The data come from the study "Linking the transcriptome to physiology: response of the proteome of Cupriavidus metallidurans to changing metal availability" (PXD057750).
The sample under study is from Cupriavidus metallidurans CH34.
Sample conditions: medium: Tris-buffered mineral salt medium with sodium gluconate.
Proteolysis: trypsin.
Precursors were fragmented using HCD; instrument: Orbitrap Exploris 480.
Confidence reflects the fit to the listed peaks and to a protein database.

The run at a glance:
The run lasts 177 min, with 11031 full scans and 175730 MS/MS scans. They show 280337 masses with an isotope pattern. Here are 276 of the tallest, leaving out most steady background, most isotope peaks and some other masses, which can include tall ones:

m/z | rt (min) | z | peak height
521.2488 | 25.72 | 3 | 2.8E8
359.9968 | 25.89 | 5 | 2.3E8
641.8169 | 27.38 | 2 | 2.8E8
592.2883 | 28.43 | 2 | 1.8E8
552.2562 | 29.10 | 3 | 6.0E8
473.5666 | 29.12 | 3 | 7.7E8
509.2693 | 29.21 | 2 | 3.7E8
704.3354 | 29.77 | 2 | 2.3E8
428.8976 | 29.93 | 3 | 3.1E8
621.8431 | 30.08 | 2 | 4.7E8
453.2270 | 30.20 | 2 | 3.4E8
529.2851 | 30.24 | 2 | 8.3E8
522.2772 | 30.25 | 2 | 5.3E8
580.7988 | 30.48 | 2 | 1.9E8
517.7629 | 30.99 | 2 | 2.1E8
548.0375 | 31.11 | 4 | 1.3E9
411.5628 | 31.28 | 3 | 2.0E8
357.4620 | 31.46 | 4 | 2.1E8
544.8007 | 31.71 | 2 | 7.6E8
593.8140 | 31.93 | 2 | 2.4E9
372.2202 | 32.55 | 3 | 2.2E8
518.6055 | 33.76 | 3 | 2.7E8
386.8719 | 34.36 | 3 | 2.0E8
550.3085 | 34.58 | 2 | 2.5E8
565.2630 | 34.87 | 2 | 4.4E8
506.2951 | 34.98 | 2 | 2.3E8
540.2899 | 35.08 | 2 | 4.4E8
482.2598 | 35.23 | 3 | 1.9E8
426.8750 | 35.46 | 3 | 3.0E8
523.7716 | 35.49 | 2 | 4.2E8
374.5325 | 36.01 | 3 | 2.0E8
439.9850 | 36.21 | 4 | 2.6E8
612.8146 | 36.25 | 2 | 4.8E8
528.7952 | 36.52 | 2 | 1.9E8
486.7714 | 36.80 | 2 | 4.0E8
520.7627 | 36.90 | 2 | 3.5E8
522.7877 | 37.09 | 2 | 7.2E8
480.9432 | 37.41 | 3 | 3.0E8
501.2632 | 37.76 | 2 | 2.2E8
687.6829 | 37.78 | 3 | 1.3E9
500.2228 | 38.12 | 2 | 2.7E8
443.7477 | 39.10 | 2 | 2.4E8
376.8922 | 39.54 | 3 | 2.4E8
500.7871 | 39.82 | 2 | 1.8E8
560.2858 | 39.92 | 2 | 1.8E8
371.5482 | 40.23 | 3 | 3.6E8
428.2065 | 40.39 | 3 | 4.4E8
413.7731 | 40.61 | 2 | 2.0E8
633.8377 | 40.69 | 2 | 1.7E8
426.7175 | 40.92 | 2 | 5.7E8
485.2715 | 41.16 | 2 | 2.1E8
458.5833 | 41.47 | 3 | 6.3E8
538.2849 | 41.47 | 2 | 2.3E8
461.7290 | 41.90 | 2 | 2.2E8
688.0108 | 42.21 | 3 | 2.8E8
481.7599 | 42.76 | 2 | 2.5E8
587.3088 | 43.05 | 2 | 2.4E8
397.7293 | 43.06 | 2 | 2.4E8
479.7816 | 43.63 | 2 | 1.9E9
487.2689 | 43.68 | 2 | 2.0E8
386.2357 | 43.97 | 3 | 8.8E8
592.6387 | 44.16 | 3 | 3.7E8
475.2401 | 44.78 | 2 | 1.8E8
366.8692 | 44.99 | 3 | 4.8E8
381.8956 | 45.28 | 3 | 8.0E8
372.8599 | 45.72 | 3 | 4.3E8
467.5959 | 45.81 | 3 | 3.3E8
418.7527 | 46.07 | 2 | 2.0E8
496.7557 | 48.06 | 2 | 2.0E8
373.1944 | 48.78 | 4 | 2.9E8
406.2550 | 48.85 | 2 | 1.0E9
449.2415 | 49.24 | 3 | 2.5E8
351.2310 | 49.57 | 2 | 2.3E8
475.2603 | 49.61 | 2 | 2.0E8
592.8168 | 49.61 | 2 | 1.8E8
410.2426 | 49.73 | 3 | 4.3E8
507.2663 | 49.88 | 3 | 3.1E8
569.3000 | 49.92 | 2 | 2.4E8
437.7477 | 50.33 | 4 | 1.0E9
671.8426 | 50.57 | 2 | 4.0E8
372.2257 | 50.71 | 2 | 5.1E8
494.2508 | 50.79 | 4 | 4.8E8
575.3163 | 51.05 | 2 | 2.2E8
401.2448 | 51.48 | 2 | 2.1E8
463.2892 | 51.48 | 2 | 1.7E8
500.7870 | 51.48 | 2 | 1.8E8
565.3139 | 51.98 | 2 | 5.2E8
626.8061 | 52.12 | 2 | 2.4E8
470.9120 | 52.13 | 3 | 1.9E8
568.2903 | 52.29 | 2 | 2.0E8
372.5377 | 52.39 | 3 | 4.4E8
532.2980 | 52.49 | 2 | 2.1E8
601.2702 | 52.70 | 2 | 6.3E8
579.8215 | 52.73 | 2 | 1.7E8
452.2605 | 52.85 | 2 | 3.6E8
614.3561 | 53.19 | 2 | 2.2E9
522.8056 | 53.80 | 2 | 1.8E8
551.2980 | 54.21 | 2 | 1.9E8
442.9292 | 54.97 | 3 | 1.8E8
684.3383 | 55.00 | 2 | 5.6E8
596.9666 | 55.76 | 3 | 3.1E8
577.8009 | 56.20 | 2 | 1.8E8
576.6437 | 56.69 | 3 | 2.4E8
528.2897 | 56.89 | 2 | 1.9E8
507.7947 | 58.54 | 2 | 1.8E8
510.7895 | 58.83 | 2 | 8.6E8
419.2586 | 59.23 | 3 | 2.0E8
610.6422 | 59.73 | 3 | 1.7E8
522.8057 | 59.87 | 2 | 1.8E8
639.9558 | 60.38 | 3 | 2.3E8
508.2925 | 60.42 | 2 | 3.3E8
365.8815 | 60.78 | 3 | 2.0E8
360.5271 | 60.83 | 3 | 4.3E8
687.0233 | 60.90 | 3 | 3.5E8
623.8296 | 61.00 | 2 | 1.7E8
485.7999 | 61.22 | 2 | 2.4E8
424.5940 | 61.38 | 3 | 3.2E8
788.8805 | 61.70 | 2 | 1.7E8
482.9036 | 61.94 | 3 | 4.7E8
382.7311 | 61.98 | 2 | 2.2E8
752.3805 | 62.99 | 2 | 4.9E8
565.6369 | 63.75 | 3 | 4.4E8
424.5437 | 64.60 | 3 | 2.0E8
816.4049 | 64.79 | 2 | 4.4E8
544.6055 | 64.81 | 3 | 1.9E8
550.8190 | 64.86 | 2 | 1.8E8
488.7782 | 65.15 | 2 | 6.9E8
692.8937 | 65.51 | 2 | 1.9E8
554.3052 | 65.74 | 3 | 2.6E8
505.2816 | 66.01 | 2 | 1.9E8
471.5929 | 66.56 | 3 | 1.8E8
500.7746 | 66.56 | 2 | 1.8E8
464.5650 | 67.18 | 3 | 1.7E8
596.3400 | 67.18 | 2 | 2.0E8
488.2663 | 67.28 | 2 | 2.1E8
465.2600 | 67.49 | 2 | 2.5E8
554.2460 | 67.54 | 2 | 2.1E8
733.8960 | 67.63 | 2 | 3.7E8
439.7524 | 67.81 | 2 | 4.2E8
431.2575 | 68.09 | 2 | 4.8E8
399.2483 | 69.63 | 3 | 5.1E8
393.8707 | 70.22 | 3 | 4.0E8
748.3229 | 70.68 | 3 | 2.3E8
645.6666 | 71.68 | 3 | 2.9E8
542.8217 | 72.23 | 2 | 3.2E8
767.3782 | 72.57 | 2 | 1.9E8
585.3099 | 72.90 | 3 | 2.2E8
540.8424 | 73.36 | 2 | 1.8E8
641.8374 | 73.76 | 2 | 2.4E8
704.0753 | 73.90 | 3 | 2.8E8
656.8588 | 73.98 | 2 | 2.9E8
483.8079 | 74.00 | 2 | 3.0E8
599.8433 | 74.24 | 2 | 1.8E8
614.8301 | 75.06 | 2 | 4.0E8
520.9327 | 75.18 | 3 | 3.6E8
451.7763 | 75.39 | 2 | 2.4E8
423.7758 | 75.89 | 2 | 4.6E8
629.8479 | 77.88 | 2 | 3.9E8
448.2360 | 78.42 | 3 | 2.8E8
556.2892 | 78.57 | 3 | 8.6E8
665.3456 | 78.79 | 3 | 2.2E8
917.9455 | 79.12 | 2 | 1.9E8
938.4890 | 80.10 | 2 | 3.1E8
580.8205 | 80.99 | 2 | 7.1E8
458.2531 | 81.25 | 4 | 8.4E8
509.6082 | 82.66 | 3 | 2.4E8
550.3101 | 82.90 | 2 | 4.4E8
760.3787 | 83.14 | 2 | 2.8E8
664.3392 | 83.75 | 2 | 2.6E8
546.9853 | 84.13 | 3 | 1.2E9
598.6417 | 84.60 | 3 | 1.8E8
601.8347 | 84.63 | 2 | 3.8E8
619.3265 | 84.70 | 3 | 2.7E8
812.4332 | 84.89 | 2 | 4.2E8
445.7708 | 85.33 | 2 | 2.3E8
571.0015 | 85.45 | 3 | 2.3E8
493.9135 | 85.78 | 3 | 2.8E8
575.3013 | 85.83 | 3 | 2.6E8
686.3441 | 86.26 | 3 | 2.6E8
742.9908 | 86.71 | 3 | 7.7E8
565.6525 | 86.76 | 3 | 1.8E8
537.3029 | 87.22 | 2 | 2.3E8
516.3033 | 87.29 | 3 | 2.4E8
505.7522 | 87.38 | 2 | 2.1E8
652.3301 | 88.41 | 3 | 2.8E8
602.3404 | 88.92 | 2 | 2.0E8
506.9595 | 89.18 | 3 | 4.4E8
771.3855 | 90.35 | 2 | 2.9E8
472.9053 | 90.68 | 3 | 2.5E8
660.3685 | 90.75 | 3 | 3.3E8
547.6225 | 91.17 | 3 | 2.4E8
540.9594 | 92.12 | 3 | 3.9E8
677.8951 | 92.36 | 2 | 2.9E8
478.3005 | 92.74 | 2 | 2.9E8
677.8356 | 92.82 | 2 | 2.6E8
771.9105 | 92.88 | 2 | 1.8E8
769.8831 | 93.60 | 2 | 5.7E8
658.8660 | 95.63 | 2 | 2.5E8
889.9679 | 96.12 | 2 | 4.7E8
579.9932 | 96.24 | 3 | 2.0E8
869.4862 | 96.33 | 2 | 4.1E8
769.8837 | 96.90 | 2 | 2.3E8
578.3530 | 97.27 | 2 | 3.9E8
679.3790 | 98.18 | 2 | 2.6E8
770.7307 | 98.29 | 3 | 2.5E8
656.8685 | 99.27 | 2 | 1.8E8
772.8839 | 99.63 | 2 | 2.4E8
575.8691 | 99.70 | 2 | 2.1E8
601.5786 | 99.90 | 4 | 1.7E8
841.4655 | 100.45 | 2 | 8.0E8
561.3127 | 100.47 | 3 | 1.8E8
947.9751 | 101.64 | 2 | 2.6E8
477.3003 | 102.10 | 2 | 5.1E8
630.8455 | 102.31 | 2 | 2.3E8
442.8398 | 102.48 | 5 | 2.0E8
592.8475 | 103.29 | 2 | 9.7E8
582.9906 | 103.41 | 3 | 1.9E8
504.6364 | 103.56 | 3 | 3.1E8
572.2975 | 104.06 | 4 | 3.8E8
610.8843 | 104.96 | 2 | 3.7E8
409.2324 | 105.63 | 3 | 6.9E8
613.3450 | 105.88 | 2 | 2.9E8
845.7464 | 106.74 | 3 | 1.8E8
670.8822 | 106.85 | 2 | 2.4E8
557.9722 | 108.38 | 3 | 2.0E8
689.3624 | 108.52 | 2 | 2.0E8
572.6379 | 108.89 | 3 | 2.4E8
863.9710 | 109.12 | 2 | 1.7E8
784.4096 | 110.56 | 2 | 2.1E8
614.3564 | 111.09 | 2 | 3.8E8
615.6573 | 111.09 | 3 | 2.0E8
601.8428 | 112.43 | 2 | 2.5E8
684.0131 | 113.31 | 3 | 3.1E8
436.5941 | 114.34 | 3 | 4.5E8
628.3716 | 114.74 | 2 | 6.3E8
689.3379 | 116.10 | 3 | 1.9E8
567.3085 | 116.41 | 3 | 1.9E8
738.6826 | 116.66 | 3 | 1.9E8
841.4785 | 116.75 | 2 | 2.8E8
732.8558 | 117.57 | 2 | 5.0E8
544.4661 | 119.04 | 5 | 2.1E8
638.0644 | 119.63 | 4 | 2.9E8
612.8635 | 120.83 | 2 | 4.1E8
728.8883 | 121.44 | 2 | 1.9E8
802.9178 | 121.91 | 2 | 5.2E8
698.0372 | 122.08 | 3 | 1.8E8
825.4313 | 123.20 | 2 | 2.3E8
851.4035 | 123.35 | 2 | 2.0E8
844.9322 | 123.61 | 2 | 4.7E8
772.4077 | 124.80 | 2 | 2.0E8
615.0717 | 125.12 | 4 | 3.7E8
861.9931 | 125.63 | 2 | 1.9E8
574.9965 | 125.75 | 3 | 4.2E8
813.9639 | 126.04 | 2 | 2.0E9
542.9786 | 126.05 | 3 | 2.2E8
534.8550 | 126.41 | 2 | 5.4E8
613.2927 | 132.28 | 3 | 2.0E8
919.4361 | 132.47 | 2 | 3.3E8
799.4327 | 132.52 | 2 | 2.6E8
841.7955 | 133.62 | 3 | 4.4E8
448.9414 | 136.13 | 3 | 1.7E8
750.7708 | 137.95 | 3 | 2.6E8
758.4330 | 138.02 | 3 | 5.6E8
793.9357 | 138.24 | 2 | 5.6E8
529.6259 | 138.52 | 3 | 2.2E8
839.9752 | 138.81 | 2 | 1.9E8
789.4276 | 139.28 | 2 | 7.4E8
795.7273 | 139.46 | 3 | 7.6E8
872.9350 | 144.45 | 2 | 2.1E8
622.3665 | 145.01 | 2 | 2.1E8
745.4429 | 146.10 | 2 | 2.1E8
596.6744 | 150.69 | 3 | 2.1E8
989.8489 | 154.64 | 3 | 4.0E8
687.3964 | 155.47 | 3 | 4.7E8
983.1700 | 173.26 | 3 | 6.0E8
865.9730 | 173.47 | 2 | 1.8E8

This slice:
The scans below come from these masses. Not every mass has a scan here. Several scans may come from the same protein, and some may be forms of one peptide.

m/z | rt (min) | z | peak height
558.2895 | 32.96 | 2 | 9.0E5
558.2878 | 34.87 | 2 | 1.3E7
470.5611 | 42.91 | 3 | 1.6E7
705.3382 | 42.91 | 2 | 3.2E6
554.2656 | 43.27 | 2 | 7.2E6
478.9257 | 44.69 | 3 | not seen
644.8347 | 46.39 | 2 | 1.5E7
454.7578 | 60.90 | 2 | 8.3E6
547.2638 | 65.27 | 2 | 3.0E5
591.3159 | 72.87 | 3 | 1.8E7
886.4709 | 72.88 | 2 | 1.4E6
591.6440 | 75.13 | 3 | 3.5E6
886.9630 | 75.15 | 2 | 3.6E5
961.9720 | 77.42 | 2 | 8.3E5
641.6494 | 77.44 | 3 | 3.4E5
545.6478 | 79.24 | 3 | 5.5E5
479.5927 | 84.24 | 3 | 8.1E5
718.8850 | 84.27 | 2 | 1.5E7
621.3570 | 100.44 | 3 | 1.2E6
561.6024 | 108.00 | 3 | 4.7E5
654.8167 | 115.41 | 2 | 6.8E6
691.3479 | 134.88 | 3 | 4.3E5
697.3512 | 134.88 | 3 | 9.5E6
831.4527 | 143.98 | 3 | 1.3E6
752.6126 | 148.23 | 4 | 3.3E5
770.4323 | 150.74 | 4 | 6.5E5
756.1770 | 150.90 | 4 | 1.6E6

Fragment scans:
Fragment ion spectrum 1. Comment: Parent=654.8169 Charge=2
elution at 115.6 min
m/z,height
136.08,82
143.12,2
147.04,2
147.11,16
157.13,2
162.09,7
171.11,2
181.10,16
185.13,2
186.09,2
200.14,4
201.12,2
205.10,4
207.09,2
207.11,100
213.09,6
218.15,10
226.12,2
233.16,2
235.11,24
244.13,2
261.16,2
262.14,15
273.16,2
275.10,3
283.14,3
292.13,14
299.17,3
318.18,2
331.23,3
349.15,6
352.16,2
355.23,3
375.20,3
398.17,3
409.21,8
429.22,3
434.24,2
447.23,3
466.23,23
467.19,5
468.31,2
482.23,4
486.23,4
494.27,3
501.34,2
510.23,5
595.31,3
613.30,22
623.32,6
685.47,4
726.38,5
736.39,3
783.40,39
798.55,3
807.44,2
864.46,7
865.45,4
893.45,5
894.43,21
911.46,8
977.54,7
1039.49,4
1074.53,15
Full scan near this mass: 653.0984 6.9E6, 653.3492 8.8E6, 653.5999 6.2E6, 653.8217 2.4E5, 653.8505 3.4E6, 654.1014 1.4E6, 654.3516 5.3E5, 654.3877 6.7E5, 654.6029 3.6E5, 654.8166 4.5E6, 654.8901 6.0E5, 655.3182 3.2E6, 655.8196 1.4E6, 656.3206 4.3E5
Fragment matches: [(147.11, "y1+"), (262.14, "y2+"), (409.21, "y3+"), (466.23, "y4+"), (613.30, "y5+"), (726.38, "y6+"), (783.40, "y7+"), (911.46, "y8+"), (1074.53, "y9+"), (235.11, "b2+"), (398.17, "b3+"), (244.13, "y2-H2O+"), (893.45, "y8-H2O+"), (894.43, "y8-NH3+"), (447.23, "y8-H2O++"), (207.11, "a2+"), (143.12, "int. GL-CO"), (171.11, "int. GL"), (186.09, "int. QG"), (205.10, "int. FG"), (233.16, "int. LF-CO"), (261.16, "int. LF"), (292.13, "int. YQ"), (299.17, "int. QGL"), (318.18, "int. GLF"), (349.15, "int. YQG"), (352.16, "int. FGF"), (375.20, "int. GLFG"), (467.19, "int. FGFD"), (136.08, "imm(Y)")]
First choice: SFYQGLFGFDK
ID confidence: near certain, 99%
From: Glutathione-binding protein GsiB (dppA1b, Q1LNI5)
Probable second peptide in the scan: GSIDHILAGLIAK, 2+, precursor 654.39. Ions: y2+ 218.15, y3+ 331.23, y5+ 501.34, b5+ 510.23, b6+ 623.32, y8+ 798.55, b8+ 807.44, b9+ 864.46, b10+ 977.54

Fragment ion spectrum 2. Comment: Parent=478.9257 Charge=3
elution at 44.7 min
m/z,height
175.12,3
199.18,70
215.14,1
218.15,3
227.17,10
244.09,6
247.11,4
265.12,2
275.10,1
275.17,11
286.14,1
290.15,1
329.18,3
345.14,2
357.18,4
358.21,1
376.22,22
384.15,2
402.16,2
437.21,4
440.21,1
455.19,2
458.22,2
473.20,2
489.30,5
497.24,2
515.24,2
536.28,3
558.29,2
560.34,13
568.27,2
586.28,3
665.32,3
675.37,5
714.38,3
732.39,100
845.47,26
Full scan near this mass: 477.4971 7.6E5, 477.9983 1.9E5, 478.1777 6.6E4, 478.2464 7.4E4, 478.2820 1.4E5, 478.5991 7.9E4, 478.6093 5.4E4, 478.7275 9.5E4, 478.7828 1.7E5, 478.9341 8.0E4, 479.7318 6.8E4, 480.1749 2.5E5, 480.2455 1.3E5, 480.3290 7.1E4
Fragment matches: nothing assigned
First choice: unknown
Part of the spectrum fits: IIGDAITGAK, 2+, precursor 479.78. Ions: y2+ 218.15, b2+ 227.17, y3+ 275.17, y4+ 376.22, y5+ 489.30, y6+ 560.34, y7+ 675.37, y8+ 732.39, y9+ 845.47

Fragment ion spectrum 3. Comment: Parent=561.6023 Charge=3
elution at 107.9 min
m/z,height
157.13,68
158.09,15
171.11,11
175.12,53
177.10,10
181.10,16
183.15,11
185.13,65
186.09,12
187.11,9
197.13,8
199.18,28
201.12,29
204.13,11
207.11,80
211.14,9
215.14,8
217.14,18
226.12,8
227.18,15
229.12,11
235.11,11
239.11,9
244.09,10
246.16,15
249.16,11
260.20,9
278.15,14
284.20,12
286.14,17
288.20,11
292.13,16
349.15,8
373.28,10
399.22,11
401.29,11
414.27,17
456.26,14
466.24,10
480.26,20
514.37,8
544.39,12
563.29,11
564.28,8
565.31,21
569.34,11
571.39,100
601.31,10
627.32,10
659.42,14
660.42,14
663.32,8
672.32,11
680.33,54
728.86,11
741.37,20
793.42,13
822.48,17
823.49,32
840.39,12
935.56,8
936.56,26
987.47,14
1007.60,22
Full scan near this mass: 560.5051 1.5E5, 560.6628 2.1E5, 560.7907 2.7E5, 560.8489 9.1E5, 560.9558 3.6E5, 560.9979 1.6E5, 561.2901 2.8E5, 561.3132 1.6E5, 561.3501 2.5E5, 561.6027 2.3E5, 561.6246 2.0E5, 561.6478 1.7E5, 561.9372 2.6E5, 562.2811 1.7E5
Compared with scan 1, this peptide measures about 374.17 Da heavier. Shared peaks include scan 1's b2+. Shifted by that mass: scan 1's y4+ to 840.39 (y7+ here), y5+ to 987.47 (y8+ here).
Fragment matches: [(278.15, "y2+"), (840.39, "y7+"), (987.47, "y8+"), (235.11, "b2+"), (207.11, "a2+")]
First choice: SFYQGLFGFDKDMK
ID confidence: toss-up, 50%
Also possible: another sequence or form (toss-up, 50%)
From: Glutathione-binding protein GsiB (dppA1b, Q1LNI5), if the peptide is right
Probable second peptide in the scan: HTAIGFNFIDVYQR, 3+, precursor 560.96. Ions: y1+ 175.12, b2+ 239.11, y3+ 466.24, b5+ 480.26, y4+ 565.31, y5+ 680.33, b7+ 741.37, y6+ 793.42

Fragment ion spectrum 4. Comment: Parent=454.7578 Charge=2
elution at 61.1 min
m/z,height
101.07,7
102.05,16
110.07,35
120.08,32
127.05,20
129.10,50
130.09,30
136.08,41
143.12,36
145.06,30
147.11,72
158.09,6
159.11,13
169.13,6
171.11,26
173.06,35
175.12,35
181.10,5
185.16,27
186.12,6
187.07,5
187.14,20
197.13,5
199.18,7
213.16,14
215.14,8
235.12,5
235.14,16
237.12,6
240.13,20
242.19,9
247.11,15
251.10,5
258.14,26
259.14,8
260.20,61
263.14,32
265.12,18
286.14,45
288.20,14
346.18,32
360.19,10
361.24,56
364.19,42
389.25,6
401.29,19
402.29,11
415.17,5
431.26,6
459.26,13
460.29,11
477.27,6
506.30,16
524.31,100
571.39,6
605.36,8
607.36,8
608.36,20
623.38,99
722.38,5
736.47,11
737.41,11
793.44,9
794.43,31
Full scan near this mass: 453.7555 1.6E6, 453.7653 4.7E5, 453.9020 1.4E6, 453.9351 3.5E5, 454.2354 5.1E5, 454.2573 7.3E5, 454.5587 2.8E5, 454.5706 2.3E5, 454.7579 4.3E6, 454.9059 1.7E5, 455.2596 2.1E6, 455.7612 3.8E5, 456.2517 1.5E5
Fragment matches: [(147.11, "y1+"), (260.20, "y2+"), (361.24, "y3+"), (524.31, "y4+"), (623.38, "y5+"), (736.47, "y6+"), (173.06, "b2+"), (286.14, "b3+"), (129.10, "y1-H2O+"), (130.09, "y1-NH3+"), (242.19, "y2-H2O+"), (506.30, "y4-H2O+"), (605.36, "y5-H2O+"), (145.06, "a2+"), (258.14, "a3+"), (143.12, "int. GL-CO"), (171.11, "int. GL"), (185.16, "int. LV-CO"), (187.14, "int. TI-CO"), (197.13, "int. TI-H2O"), (213.16, "int. LV"), (215.14, "int. TI"), (235.14, "int. VY-CO"), (237.12, "int. YT-CO"), (247.11, "int. YT-H2O"), (263.14, "int. VY"), (265.12, "int. YT"), (346.18, "int. VYT-H2O"), (364.19, "int. VYT"), (477.27, "int. LVYT"), (136.08, "imm(Y)")]
First choice: DGLVYTIK
ID confidence: near certain, 99%
From: Glutathione-binding protein GsiB (dppA1b, Q1LNI5)

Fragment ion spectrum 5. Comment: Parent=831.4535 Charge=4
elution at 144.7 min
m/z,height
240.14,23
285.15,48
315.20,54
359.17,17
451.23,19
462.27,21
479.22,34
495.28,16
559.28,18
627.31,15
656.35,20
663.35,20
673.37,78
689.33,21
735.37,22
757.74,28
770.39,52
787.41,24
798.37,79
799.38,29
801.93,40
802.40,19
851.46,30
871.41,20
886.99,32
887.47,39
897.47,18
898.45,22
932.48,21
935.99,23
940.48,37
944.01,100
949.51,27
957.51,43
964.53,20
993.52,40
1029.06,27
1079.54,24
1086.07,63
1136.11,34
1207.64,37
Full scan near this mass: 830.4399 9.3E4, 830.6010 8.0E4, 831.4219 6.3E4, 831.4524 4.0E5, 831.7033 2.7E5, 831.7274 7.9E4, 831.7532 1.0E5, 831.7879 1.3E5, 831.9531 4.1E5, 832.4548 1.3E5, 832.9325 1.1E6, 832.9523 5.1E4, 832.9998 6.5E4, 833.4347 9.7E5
Fragment matches: nothing assigned
First choice: no confident match

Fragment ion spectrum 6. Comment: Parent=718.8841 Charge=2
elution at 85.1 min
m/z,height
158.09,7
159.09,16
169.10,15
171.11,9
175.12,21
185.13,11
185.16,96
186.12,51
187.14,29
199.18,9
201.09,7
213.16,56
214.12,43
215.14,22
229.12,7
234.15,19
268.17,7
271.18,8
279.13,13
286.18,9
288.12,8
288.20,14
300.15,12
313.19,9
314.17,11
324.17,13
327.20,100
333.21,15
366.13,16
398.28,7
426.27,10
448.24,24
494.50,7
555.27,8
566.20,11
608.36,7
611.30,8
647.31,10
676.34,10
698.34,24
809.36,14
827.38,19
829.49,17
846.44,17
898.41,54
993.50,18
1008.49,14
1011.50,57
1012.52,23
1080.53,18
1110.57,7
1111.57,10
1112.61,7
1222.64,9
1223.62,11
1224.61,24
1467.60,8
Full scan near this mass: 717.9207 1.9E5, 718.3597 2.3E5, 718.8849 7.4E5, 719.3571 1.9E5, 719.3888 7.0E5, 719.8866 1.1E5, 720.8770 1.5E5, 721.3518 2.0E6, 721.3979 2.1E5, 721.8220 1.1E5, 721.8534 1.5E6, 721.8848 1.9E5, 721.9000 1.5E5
Fragment matches: [(234.15, "y2+"), (333.21, "y3+"), (448.24, "y4+"), (611.30, "y5+"), (698.34, "y6+"), (827.38, "y7+"), (898.41, "y8+"), (1011.50, "y9+"), (1110.57, "y10+"), (1224.61, "y11+"), (213.16, "b2+"), (327.20, "b3+"), (426.27, "b4+"), (809.36, "y7-H2O+"), (185.16, "a2+"), (185.13, "int. LA"), (186.12, "int. VN-CO"), (201.09, "int. AE"), (214.12, "int. VN"), (288.12, "int. AES"), (313.19, "int. VNV"), (314.17, "int. LAE"), (366.13, "int. SYD"), (1111.57, "y10+ isotope")]
First choice: LVNVLAESYDVSK
ID confidence: near certain, 99%
From: Glutathione-binding protein GsiB (dppA1b, Q1LNI5)

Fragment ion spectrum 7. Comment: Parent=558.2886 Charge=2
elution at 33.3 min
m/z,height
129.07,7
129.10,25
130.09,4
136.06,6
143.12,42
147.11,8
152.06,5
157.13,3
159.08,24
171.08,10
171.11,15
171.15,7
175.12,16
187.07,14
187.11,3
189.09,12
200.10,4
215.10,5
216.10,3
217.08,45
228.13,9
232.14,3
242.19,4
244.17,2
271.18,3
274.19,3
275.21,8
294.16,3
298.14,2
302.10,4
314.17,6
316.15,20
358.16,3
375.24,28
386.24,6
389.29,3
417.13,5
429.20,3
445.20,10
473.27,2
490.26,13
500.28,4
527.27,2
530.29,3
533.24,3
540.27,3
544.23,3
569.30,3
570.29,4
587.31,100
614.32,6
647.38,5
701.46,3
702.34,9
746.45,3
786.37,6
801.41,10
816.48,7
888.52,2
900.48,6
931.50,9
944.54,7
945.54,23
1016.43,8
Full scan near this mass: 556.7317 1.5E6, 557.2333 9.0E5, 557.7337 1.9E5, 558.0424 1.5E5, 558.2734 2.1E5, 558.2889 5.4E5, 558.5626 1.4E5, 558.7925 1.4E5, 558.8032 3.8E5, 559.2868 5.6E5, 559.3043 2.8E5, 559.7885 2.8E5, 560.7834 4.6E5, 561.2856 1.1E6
Fragment matches: [(175.12, "y1+"), (274.19, "y2+"), (375.24, "y3+"), (217.08, "b2+"), (316.15, "b3+"), (569.30, "y5-NH3+"), (298.14, "b3-H2O+"), (189.09, "a2+"), (314.17, "int. DVV"), (429.20, "int. DVVD")]
First choice: TDVVDPNTVR
ID confidence: very likely, 95%
From: Glutathione-binding protein GsiB (dppA1b, Q1LNI5)

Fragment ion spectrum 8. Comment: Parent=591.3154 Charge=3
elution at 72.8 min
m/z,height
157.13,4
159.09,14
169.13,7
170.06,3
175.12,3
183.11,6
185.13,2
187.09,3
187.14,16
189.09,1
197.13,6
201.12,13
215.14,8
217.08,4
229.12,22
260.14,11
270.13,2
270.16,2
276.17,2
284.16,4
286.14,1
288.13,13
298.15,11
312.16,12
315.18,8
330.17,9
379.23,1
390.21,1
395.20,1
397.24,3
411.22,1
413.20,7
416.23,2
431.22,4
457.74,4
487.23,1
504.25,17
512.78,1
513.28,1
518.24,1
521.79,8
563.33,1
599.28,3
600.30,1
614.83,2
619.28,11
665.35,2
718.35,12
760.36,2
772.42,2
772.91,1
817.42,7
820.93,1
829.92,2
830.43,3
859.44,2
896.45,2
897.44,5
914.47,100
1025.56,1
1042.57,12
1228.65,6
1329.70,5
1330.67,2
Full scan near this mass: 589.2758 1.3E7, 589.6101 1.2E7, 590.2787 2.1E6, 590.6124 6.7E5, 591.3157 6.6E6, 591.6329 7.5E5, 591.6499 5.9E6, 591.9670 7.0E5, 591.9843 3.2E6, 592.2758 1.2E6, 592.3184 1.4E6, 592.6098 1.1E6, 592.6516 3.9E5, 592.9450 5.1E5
Fragment matches: [(175.12, "y1+"), (276.17, "y2+"), (390.21, "y3+"), (504.25, "y4+"), (619.28, "y5+"), (718.35, "y6+"), (817.42, "y7+"), (914.47, "y8+"), (457.74, "y8++"), (1042.57, "y9+"), (521.79, "y9++"), (1228.65, "y10+"), (614.83, "y10++"), (1329.70, "y11+"), (665.35, "y11++"), (772.42, "y13++"), (829.92, "y14++"), (229.12, "b2+"), (330.17, "b3+"), (487.23, "y4-NH3+"), (897.44, "y8-NH3+"), (512.78, "y9-H2O++"), (513.28, "y9-NH3++"), (820.93, "y14-H2O++"), (312.16, "b3-H2O+"), (201.12, "a2+"), (169.13, "int. PV-CO"), (187.14, "int. TI-CO"), (189.09, "int. DT-CO"), (197.13, "int. PV"), (215.14, "int. TI"), (217.08, "int. DT"), (260.14, "int. TW-CO"), (270.13, "int. TW-H2O"), (288.13, "int. TW"), (315.18, "int. WK"), (411.22, "int. PVVD"), (416.23, "int. TWK"), (431.22, "int. DTIT"), (159.09, "imm(W)")]
First choice: IDTITWKPVVDNNTR
ID confidence: near certain, 99%
From: Glutathione-binding protein GsiB (dppA1b, Q1LNI5)

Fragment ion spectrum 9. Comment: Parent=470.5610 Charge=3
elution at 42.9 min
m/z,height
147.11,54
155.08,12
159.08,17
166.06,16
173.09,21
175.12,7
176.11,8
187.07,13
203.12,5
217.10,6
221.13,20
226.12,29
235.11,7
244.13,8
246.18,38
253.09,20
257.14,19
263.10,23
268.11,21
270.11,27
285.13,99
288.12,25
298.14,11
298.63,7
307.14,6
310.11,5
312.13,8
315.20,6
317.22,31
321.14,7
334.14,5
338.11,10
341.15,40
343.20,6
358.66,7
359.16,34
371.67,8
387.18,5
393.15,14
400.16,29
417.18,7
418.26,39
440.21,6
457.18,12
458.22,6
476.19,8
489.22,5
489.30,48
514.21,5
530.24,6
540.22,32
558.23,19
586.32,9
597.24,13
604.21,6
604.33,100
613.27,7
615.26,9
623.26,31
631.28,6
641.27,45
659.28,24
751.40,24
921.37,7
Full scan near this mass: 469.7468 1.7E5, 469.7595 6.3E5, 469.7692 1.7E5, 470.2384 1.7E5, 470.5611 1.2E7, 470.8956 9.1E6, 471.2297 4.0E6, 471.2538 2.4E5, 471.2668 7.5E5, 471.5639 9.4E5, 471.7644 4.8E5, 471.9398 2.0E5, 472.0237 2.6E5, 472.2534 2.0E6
Fragment matches: [(147.11, "y1+"), (246.18, "y2+"), (317.22, "y3+"), (418.26, "y4+"), (489.30, "y5+"), (604.33, "y6+"), (751.40, "y7+"), (285.13, "b2+"), (400.16, "b3+"), (457.18, "b4+"), (558.23, "b5+"), (659.28, "b6+"), (921.37, "b8+"), (586.32, "y6-H2O+"), (540.22, "b5-H2O+"), (641.27, "b6-H2O+"), (321.14, "b6-H2O++"), (257.14, "a2+"), (530.24, "a5+"), (631.28, "a6+"), (155.08, "int. AT-H2O"), (159.08, "int. GT"), (173.09, "int. AT"), (187.07, "int. DA"), (226.12, "int. ATA-H2O"), (235.11, "int. FD-CO"), (244.13, "int. ATA"), (253.09, "int. HD"), (263.10, "int. FD"), (270.11, "int. DAT-H2O"), (288.12, "int. DAT"), (310.11, "int. HDG"), (334.14, "int. FDA"), (343.20, "int. ATAV"), (359.16, "int. DATA")]
First choice: FHDGTTFDATAVK
ID confidence: near certain, 99%
From: Glutathione-binding protein GsiB (dppA1b, Q1LNI5)

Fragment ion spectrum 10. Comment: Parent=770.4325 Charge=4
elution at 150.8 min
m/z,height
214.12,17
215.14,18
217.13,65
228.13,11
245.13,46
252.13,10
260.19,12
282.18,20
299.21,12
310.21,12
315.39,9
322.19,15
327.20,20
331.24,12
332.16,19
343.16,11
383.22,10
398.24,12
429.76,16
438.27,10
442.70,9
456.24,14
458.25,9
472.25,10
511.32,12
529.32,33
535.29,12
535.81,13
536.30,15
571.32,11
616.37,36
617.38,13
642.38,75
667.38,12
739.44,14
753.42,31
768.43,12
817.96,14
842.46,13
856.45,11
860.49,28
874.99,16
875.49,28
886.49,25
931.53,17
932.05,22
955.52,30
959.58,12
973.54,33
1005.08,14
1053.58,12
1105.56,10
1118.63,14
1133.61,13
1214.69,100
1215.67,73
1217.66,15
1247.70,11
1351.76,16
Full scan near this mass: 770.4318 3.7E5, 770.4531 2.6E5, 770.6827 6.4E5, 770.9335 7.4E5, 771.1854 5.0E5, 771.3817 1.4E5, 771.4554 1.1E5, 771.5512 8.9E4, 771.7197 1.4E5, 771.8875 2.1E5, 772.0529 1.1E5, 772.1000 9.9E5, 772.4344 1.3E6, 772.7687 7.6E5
Fragment matches: [(260.19, "y2+"), (331.24, "y3+"), (616.37, "y6+"), (860.49, "y8+"), (1214.69, "y12+"), (1351.76, "y13+"), (768.43, "y15++"), (817.96, "y16++"), (874.99, "y17++"), (931.53, "y18++"), (1005.08, "y19++"), (1053.58, "y20++"), (955.52, "y26+++"), (215.14, "b2+"), (642.38, "b5+"), (739.44, "b6+"), (886.49, "b7+"), (973.54, "b8+"), (535.81, "b9++"), (1217.66, "b10+"), (511.32, "y5-H2O+"), (667.38, "y13-H2O++"), (310.21, "b3-H2O+"), (214.12, "int. NV"), (217.13, "int. PF-CO"), (228.13, "int. IN"), (245.13, "int. PF"), (299.21, "int. LK(+57.02)"), (322.19, "int. LAH"), (327.20, "int. INV"), (332.16, "int. PFS"), (398.24, "int. NVLA"), (875.49, "y17++ isotope")]
First choice: ITLK(+57.02)EPFSPFINVLAHPSAVMISPTALK
ID confidence: likely, 70%
Also possible: another sequence or form (long shot, 30%)
From: Glutathione-binding protein GsiB (dppA1b, Q1LNI5), if the peptide is right

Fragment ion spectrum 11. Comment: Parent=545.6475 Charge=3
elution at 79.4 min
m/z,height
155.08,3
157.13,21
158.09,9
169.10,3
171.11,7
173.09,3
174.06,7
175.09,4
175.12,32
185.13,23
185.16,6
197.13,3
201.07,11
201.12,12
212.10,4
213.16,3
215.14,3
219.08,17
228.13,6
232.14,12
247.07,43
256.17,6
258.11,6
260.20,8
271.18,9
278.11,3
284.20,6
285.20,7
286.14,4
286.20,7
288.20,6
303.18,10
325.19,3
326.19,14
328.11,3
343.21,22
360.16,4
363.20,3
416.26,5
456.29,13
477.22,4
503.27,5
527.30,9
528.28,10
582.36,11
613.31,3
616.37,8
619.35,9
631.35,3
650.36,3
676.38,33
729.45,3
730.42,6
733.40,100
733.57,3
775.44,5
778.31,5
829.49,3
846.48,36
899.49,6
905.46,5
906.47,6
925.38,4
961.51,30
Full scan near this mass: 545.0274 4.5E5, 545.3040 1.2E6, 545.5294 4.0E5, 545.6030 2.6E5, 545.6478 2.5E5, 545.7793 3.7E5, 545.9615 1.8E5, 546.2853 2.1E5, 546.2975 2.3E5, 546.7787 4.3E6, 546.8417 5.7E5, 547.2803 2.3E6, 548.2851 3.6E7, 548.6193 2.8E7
Fragment matches: [(260.20, "y2+"), (616.37, "y6+"), (729.45, "y7+"), (213.16, "b2+"), (284.20, "b3+"), (303.18, "b6++"), (676.38, "b7+"), (775.44, "b8+"), (906.47, "b9+"), (256.17, "y5-H2O++"), (185.16, "a2+")]
First choice: VLAHPSAVMISPTALK
ID confidence: toss-up, 55%
Also possible: another sequence or form (toss-up, 45%)
From: Glutathione-binding protein GsiB (dppA1b, Q1LNI5), if the peptide is right

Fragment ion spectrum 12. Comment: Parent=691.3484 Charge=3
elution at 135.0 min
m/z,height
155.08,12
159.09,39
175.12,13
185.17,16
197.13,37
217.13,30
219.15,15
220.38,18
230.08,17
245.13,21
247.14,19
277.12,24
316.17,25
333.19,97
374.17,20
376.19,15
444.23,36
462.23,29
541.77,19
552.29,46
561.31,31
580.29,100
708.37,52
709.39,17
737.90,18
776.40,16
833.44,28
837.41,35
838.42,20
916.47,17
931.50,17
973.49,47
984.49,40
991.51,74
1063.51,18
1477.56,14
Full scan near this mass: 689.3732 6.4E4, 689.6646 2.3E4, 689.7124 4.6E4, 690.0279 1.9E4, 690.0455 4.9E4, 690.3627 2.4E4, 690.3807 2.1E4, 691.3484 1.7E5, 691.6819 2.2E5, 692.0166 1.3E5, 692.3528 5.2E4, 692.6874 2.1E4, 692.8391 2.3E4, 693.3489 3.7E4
Fragment matches: [(333.19, "y2+"), (462.23, "y3+"), (561.31, "y4+"), (708.37, "y5+"), (837.41, "y6+"), (984.49, "y7+"), (580.29, "b5+"), (776.40, "b7+"), (833.44, "b8+"), (991.51, "b10+"), (316.17, "y2-NH3+"), (444.23, "y3-H2O+"), (916.47, "b9-H2O+"), (973.49, "b10-H2O+"), (197.13, "a2+"), (552.29, "a5+"), (155.08, "int. GP"), (217.13, "int. PF-CO"), (219.15, "int. FV-CO"), (245.13, "int. PF"), (247.14, "int. FV"), (277.12, "int. FE"), (159.09, "imm(W)")]
First choice: (-18.01)-EIAFHPVGTGPFEFVEWK
ID confidence: likely, 65%
Also possible: another sequence or form (long shot, 35%)
From: Glutathione-binding protein GsiB (dppA1b, Q1LNI5), if the peptide is right

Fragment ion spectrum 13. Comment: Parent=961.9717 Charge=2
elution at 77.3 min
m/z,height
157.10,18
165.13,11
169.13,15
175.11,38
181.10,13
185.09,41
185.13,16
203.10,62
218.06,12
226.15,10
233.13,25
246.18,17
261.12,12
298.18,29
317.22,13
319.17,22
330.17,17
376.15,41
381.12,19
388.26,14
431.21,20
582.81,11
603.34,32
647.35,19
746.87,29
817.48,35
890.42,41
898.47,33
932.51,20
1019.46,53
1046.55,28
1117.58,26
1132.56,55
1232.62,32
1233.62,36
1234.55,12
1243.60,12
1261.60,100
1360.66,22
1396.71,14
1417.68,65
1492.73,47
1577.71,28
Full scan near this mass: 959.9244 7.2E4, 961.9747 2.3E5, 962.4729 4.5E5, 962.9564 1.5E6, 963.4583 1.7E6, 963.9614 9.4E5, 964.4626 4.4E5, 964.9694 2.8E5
Fragment matches: [(246.18, "y2+"), (317.22, "y3+"), (388.26, "y4+"), (603.34, "y6+"), (817.48, "y8+"), (932.51, "y9+"), (1046.55, "y10+"), (1117.58, "y11+"), (1232.62, "y12+"), (1492.73, "y14+"), (746.87, "y14++"), (203.10, "b2+"), (431.21, "b4+"), (185.09, "b2-H2O+"), (298.18, "b3-H2O+"), (175.11, "a2+"), (330.17, "int. TLD"), (376.15, "int. DPY"), (1233.62, "y12+ isotope")]
First choice: TTLDPYDANDTLSQAAVK
ID confidence: near certain, 99%
From: Glutathione-binding protein GsiB (dppA1b, Q1LNI5)

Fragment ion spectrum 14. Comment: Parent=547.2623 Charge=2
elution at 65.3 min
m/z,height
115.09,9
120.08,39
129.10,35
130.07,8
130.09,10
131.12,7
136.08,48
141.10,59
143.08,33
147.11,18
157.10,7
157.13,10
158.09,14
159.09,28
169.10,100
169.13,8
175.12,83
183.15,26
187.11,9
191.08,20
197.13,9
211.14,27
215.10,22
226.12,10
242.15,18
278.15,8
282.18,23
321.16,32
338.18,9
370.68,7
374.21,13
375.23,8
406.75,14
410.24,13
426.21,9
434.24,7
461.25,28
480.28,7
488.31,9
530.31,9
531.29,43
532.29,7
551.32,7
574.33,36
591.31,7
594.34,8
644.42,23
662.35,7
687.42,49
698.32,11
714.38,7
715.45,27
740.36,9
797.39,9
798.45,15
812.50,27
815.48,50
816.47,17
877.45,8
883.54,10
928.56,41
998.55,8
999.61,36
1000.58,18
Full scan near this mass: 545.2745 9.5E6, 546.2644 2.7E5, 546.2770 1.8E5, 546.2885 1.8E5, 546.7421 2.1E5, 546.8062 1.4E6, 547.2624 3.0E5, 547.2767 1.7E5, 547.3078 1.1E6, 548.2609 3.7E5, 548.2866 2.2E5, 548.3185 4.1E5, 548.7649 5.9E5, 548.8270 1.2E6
Fragment matches: nothing assigned
First choice: none found

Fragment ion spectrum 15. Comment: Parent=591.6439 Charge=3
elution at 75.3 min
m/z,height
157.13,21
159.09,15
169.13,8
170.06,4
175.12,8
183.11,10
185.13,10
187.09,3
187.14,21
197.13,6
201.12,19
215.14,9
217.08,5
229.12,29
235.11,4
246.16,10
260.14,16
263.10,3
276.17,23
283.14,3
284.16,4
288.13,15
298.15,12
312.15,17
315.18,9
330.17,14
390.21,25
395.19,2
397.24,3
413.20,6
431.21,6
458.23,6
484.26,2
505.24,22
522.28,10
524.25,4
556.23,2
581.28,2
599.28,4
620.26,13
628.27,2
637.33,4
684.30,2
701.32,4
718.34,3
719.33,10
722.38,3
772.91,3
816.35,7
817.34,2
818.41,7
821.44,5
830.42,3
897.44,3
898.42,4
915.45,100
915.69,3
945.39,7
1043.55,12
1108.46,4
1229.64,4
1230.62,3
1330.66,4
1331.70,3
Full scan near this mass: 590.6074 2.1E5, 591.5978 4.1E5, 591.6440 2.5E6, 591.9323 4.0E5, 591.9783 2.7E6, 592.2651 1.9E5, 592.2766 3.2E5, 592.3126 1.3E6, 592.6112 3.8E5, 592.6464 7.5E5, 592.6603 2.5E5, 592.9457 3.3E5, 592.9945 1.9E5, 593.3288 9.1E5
Relative to scan 8, this peptide measures about 0.99 Da heavier. Shared peaks include scan 8's b2+, b3+, y1+, y2+ and y3+. Moved by the same mass: that scan's y4+ to 505.24, y5+ to 620.26, y6+ to 719.33, y7+ to 818.41, y8+ to 915.45.
Fragment matches: [(175.12, "y1+"), (276.17, "y2+"), (390.21, "y3+"), (505.24, "y4+"), (620.26, "y5+"), (719.33, "y6+"), (818.41, "y7+"), (915.45, "y8+"), (458.23, "y8++"), (1043.55, "y9+"), (522.28, "y9++"), (1229.64, "y10+"), (722.38, "y12++"), (772.91, "y13++"), (830.42, "y14++"), (229.12, "b2+"), (330.17, "b3+"), (701.32, "y6-H2O+"), (897.44, "y8-H2O+"), (898.42, "y8-NH3+"), (312.15, "b3-H2O+"), (201.12, "a2+"), (169.13, "int. PV-CO"), (187.14, "int. TI-CO"), (197.13, "int. PV"), (215.14, "int. TI"), (217.08, "int. DT"), (260.14, "int. TW-CO"), (288.13, "int. TW"), (315.18, "int. WK"), (431.21, "int. DTIT"), (159.09, "imm(W)")]
First choice: IDTITWKPVVDN(+0.98)NTR
ID confidence: likely, 80%
Also possible: IDTITWKPVVDNN(+0.98)TR (long shot, 15%)
The fragments leave the site open.
From: Glutathione-binding protein GsiB (dppA1b, Q1LNI5)

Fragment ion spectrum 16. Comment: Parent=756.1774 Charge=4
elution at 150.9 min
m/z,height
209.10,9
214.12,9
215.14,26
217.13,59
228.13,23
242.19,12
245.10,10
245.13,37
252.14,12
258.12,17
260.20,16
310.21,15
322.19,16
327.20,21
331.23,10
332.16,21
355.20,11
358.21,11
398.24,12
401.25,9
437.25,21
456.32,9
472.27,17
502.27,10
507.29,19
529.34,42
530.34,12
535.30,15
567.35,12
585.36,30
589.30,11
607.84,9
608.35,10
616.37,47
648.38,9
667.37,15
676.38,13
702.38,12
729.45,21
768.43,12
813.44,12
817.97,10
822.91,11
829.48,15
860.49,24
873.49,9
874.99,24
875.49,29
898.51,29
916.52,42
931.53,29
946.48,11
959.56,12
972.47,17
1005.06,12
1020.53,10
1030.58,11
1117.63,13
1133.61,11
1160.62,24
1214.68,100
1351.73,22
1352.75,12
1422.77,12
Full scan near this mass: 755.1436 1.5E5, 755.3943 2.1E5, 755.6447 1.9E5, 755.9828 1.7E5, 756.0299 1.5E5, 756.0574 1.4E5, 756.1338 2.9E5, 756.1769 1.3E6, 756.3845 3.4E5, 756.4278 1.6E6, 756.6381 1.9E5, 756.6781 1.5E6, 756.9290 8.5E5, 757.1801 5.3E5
Fragment matches: [(260.20, "y2+"), (331.23, "y3+"), (529.34, "y5+"), (616.37, "y6+"), (729.45, "y7+"), (860.49, "y8+"), (959.56, "y9+"), (1030.58, "y10+"), (1117.63, "y11+"), (1214.68, "y12+"), (607.84, "y12++"), (1351.73, "y13+"), (676.38, "y13++"), (1422.77, "y14+"), (768.43, "y15++"), (817.97, "y16++"), (874.99, "y17++"), (931.53, "y18++"), (1005.06, "y19++"), (215.14, "b2+"), (456.32, "b4+"), (585.36, "b5+"), (829.48, "b7+"), (916.52, "b8+"), (507.29, "b9++"), (1160.62, "b10+"), (242.19, "y2-H2O+"), (667.37, "y13-H2O++"), (310.21, "b3-H2O+"), (567.35, "b5-H2O+"), (898.51, "b8-H2O+"), (209.10, "int. AH"), (214.12, "int. NV"), (217.13, "int. PF-CO"), (228.13, "int. IN"), (245.13, "int. PF"), (322.19, "int. LAH"), (327.20, "int. INV"), (332.16, "int. PFS"), (355.20, "int. KEP"), (358.21, "int. PFI"), (398.24, "int. NVLA"), (502.27, "int. KEPF"), (608.35, "y12++ isotope")]
First choice: ITLKEPFSPFINVLAHPSAVMISPTALK
ID confidence: near certain, 99%
From: Glutathione-binding protein GsiB (dppA1b, Q1LNI5)

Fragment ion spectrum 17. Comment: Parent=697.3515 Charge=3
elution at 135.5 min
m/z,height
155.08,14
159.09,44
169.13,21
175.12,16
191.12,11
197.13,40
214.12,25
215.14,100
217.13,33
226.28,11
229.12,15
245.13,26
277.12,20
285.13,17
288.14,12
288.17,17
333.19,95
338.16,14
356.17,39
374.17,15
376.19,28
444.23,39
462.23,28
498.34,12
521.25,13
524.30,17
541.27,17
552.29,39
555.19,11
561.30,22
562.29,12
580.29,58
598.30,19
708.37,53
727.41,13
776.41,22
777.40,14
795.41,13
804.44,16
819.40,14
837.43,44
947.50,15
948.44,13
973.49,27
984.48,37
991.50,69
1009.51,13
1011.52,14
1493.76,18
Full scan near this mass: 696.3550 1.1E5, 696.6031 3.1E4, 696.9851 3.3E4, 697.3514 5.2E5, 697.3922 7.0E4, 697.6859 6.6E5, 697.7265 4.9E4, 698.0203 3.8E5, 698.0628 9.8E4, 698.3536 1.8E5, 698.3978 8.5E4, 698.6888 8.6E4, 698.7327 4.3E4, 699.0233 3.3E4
Fragment matches: [(333.19, "y2+"), (462.23, "y3+"), (561.30, "y4+"), (708.37, "y5+"), (837.43, "y6+"), (984.48, "y7+"), (541.27, "y8++"), (598.30, "b5+"), (1009.51, "b10+"), (444.23, "y3-H2O+"), (819.40, "y6-H2O+"), (580.29, "b5-H2O+"), (776.41, "b7-H2O+"), (991.50, "b10-H2O+"), (215.14, "a2+"), (155.08, "int. GP"), (169.13, "int. PV-CO"), (197.13, "int. PV"), (229.12, "int. VE"), (277.12, "int. FE"), (285.13, "int. FH"), (356.17, "int. AFH"), (374.17, "int. PFE"), (376.19, "int. EFV"), (159.09, "imm(W)")]
First choice: EIAFHPVGTGPFEFVEWK
ID confidence: very likely, 90%
From: Glutathione-binding protein GsiB (dppA1b, Q1LNI5)

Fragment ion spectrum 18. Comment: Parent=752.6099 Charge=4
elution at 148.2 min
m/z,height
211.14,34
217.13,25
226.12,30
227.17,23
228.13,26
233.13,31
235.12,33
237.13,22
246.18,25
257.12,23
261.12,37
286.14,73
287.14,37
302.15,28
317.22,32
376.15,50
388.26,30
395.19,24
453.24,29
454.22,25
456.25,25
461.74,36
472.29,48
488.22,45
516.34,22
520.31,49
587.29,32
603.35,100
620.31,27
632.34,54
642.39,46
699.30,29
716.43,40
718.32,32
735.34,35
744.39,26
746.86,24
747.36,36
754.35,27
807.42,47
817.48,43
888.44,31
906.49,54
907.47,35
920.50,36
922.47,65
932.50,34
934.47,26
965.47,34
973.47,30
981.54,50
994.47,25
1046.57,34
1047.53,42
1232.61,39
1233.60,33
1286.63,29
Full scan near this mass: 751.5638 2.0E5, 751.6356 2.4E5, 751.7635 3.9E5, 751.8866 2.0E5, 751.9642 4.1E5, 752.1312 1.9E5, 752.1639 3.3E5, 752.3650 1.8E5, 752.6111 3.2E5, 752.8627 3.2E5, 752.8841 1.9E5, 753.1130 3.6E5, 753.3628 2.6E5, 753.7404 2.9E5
Against scan 13, this peptide measures about 1084.48 Da heavier. Recurring here: that scan's y2+, y3+, y4+, y6+, y8+, y9+, y12+ and y14++.
Fragment matches: [(246.18, "y2+"), (317.22, "y3+"), (388.26, "y4+"), (603.35, "y6+"), (716.43, "y7+"), (817.48, "y8+"), (932.50, "y9+"), (1232.61, "y12+"), (746.86, "y14++"), (286.14, "b3+"), (488.22, "b5+"), (587.29, "b6+"), (376.15, "int. DPY"), (747.36, "y14++ isotope")]
First choice: DAVMAVYSTFTTLDPYDANDTLSQAAVK
ID confidence: very likely, 90%
From: Glutathione-binding protein GsiB (dppA1b, Q1LNI5)

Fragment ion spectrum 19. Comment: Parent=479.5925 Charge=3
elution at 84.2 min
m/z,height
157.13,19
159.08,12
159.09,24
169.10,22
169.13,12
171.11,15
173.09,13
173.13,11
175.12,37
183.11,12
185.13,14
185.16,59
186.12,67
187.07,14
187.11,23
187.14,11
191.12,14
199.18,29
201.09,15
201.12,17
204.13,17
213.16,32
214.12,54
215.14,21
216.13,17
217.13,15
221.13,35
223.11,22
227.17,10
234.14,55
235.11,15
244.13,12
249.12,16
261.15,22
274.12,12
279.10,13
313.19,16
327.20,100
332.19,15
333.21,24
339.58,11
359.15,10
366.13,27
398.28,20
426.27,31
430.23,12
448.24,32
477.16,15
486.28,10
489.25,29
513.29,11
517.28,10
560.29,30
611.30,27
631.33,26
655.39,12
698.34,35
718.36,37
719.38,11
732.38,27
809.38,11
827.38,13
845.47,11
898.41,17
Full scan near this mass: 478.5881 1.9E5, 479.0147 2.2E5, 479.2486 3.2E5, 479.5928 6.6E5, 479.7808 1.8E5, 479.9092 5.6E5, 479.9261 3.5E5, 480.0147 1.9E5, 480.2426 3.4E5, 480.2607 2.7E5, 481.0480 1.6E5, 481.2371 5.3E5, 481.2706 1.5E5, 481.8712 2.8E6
Same neutral mass as scan 6, at another charge. The peaks in common include scan 6's b4+, y2+, y3+, y4+, y5+, y6+, y7+ and y8+.
Fragment matches: [(234.14, "y2+"), (333.21, "y3+"), (448.24, "y4+"), (611.30, "y5+"), (698.34, "y6+"), (827.38, "y7+"), (898.41, "y8+"), (213.16, "b2+"), (327.20, "b3+"), (426.27, "b4+"), (216.13, "y2-H2O+"), (430.23, "y4-H2O+"), (185.16, "a2+"), (398.28, "a4+"), (313.19, "int. VNV"), (366.13, "int. SYD")]
First choice: LVNVLAESYDVSK
ID confidence: near certain, 99%
From: Glutathione-binding protein GsiB (dppA1b, Q1LNI5)

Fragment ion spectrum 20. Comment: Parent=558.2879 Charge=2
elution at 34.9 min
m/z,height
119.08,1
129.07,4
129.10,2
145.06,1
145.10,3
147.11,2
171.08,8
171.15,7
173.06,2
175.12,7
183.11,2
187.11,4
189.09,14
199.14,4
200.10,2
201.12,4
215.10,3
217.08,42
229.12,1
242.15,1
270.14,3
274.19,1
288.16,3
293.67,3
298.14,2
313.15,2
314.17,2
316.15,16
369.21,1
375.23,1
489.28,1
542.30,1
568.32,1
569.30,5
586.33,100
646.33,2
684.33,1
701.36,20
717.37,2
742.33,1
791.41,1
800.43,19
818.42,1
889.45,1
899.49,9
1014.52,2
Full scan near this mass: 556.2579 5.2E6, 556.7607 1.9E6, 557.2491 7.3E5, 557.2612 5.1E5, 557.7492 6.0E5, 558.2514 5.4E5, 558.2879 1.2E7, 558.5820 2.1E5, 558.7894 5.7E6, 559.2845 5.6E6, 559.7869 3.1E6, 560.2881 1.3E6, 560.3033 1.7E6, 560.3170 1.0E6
The same precursor as scan 7, but 2 min later. Recurring here: scan 7's b2+, b3+, y1+, y2+ and y3+.
Fragment matches: [(175.12, "y1+"), (274.19, "y2+"), (375.23, "y3+"), (489.28, "y4+"), (586.33, "y5+"), (293.67, "y5++"), (701.36, "y6+"), (800.43, "y7+"), (899.49, "y8+"), (1014.52, "y9+"), (217.08, "b2+"), (316.15, "b3+"), (568.32, "y5-H2O+"), (569.30, "y5-NH3+"), (684.33, "y6-NH3+"), (298.14, "b3-H2O+"), (189.09, "a2+"), (288.16, "a3+"), (171.15, "int. VV-CO"), (183.11, "int. TV-H2O"), (187.11, "int. DV-CO"), (199.14, "int. VV"), (201.12, "int. TV"), (215.10, "int. DV"), (313.15, "int. PNT"), (314.17, "int. DVV")]
First choice: TDVVDPNTVR
ID confidence: near certain, 99%
From: Glutathione-binding protein GsiB (dppA1b, Q1LNI5)

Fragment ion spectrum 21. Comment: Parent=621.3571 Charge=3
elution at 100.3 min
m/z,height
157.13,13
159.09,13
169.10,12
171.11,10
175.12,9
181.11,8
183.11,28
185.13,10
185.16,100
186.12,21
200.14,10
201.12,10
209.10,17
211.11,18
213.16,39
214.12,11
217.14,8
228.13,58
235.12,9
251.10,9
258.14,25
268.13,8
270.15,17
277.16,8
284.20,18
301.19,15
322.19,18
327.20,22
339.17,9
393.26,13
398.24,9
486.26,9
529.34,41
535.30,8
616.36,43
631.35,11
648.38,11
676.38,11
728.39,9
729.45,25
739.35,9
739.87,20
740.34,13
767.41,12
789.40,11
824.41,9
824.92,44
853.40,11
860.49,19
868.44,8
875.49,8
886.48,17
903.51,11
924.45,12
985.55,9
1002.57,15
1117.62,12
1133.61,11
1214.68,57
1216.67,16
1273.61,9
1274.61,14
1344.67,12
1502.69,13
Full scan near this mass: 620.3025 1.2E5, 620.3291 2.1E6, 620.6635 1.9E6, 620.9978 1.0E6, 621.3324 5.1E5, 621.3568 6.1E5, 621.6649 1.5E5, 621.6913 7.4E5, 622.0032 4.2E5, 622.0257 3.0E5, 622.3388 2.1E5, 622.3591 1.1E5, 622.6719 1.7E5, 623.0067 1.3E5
Against scan 16, the neutral mass is about 1159.63 Da lighter. Recurring here: that scan's y5+, y6+, y7+, y8+, y11+, y12+ and y13++.
Fragment matches: [(529.34, "y5+"), (616.36, "y6+"), (729.45, "y7+"), (860.49, "y8+"), (1117.62, "y11+"), (1214.68, "y12+"), (676.38, "y13++"), (228.13, "b2+"), (327.20, "b3+"), (648.38, "b6+"), (903.51, "b9+"), (1002.57, "b10+"), (1133.61, "b11+"), (211.11, "b2-NH3+"), (631.35, "b6-NH3+"), (886.48, "b9-NH3+"), (985.55, "b10-NH3+"), (200.14, "a2+"), (258.14, "int. SAV"), (270.15, "int. PTA"), (284.20, "int. VLA"), (322.19, "int. LAH"), (398.24, "int. NVLA")]
First choice: INVLAHPSAVMISPTALK
ID confidence: near certain, 98%
From: Glutathione-binding protein GsiB (dppA1b, Q1LNI5)

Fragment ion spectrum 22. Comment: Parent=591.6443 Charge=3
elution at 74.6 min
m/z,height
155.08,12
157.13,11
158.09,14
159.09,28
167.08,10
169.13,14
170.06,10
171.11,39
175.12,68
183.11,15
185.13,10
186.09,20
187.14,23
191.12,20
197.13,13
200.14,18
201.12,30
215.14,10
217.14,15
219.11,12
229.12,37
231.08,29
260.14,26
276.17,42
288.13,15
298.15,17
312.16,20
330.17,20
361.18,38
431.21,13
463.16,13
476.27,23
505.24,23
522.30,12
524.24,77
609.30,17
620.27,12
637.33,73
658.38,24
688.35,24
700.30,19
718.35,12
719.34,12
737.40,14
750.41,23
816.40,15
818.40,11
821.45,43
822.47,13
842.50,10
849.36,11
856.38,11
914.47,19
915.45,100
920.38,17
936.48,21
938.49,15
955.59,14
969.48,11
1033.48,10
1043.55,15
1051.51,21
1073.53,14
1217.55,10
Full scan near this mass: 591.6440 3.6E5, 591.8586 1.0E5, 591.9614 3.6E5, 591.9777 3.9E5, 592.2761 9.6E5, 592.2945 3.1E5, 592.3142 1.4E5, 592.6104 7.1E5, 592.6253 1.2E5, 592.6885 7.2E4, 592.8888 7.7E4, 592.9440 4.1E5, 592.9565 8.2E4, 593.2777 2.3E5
Against scan 8, the neutral mass is about 0.99 Da heavier. Shared peaks include that scan's b2+, b3+, y1+ and y2+. Shifted by that mass: scan 8's y4+ to 505.24, y5+ to 620.27, y6+ to 719.34, y7+ to 818.40, y8+ to 915.45.
Fragment matches: [(175.12, "y1+"), (276.17, "y2+"), (505.24, "y4+"), (620.27, "y5+"), (719.34, "y6+"), (818.40, "y7+"), (915.45, "y8+"), (1043.55, "y9+"), (229.12, "b2+"), (330.17, "b3+"), (158.09, "y1-NH3+"), (312.16, "b3-H2O+"), (938.49, "b8-NH3+"), (201.12, "a2+"), (431.21, "int. DTIT"), (159.09, "imm(W)")]
First choice: IDTITWKPVVDNN(+0.98)TR
ID confidence: very likely, 95%
Also possible: IDTITWKPVVDN(+0.98)NTR (long shot, 5%)
The fragments leave the site open.
From: Glutathione-binding protein GsiB (dppA1b, Q1LNI5)

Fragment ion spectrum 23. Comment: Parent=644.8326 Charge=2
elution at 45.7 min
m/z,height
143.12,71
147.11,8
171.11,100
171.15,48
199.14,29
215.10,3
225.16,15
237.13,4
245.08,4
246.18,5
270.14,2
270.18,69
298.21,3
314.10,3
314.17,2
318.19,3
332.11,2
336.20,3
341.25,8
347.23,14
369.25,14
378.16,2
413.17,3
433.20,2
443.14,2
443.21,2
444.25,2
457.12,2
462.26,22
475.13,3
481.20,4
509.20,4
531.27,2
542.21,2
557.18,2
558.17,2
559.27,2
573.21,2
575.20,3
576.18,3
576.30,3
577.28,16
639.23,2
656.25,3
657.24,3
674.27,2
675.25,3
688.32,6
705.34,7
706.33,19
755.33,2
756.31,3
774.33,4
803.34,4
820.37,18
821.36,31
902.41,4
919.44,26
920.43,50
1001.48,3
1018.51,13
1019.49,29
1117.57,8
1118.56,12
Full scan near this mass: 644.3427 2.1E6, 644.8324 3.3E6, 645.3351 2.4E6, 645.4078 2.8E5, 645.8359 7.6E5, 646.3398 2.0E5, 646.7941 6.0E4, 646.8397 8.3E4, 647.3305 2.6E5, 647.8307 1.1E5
Fragment matches: nothing assigned
First choice: no peptide assigned
Part of the spectrum fits: AVVVVDENDTVK, 2+, precursor 644.34. Ions: y1+ 147.11, b2+ 171.11, y2+ 246.18, b3+ 270.18, y3+ 347.23, b4+ 369.25, y4+ 462.26, y5+ 576.30, y6+ 705.34, y7+ 820.37, y8+ 919.44, y9+ 1018.51, y10+ 1117.57

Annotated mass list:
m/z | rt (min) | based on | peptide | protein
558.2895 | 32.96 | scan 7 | TDVVDPNTVR | dppA1b
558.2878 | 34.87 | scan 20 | TDVVDPNTVR | dppA1b
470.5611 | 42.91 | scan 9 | FHDGTTFDATAVK | dppA1b
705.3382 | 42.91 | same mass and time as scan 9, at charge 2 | FHDGTTFDATAVK | dppA1b
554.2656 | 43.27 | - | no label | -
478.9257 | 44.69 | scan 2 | no label | -
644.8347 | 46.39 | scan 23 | no label | -
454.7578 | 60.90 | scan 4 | DGLVYTIK | dppA1b
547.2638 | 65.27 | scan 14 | no label | -
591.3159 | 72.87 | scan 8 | IDTITWKPVVDNNTR | dppA1b
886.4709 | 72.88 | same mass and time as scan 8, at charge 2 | IDTITWKPVVDNNTR | dppA1b
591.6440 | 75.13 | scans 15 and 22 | IDTITWKPVVDNN(+0.98)TR (site uncertain) | dppA1b
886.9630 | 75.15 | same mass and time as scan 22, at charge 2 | IDTITWKPVVDNN(+0.98)TR (site uncertain) | dppA1b
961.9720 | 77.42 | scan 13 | TTLDPYDANDTLSQAAVK | dppA1b
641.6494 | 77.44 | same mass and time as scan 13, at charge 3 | TTLDPYDANDTLSQAAVK | dppA1b
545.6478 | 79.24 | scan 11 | VLAHPSAVMISPTALK (uncertain) | dppA1b, if the peptide is right
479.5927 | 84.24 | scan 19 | LVNVLAESYDVSK | dppA1b
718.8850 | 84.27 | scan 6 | LVNVLAESYDVSK | dppA1b
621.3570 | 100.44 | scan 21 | INVLAHPSAVMISPTALK | dppA1b
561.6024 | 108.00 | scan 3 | SFYQGLFGFDKDMK (uncertain) | dppA1b, if the peptide is right
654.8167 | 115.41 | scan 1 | SFYQGLFGFDK | dppA1b
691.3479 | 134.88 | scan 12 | (-18.01)-EIAFHPVGTGPFEFVEWK (uncertain) | dppA1b, if the peptide is right
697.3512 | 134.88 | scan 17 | EIAFHPVGTGPFEFVEWK | dppA1b
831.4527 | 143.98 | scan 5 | no label | -
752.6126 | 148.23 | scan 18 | DAVMAVYSTFTTLDPYDANDTLSQAAVK | dppA1b
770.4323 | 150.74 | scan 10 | ITLK(+57.02)EPFSPFINVLAHPSAVMISPTALK (uncertain) | dppA1b, if the peptide is right
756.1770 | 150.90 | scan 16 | ITLKEPFSPFINVLAHPSAVMISPTALK | dppA1b

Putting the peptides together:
- Scans 1, 4, 6, 7, 8, 9, 13, 15, 16, 17, 18, 19, 20, 21 and 22: 11 peptides of Glutathione-binding protein GsiB (dppA1b, Q1LNI5). These scans cover residues 33-71, 75-95, 102-114, 139-176, 181-198 and 219-233 of its 518 residues. Scans 3, 10, 11 and 12 may belong here too.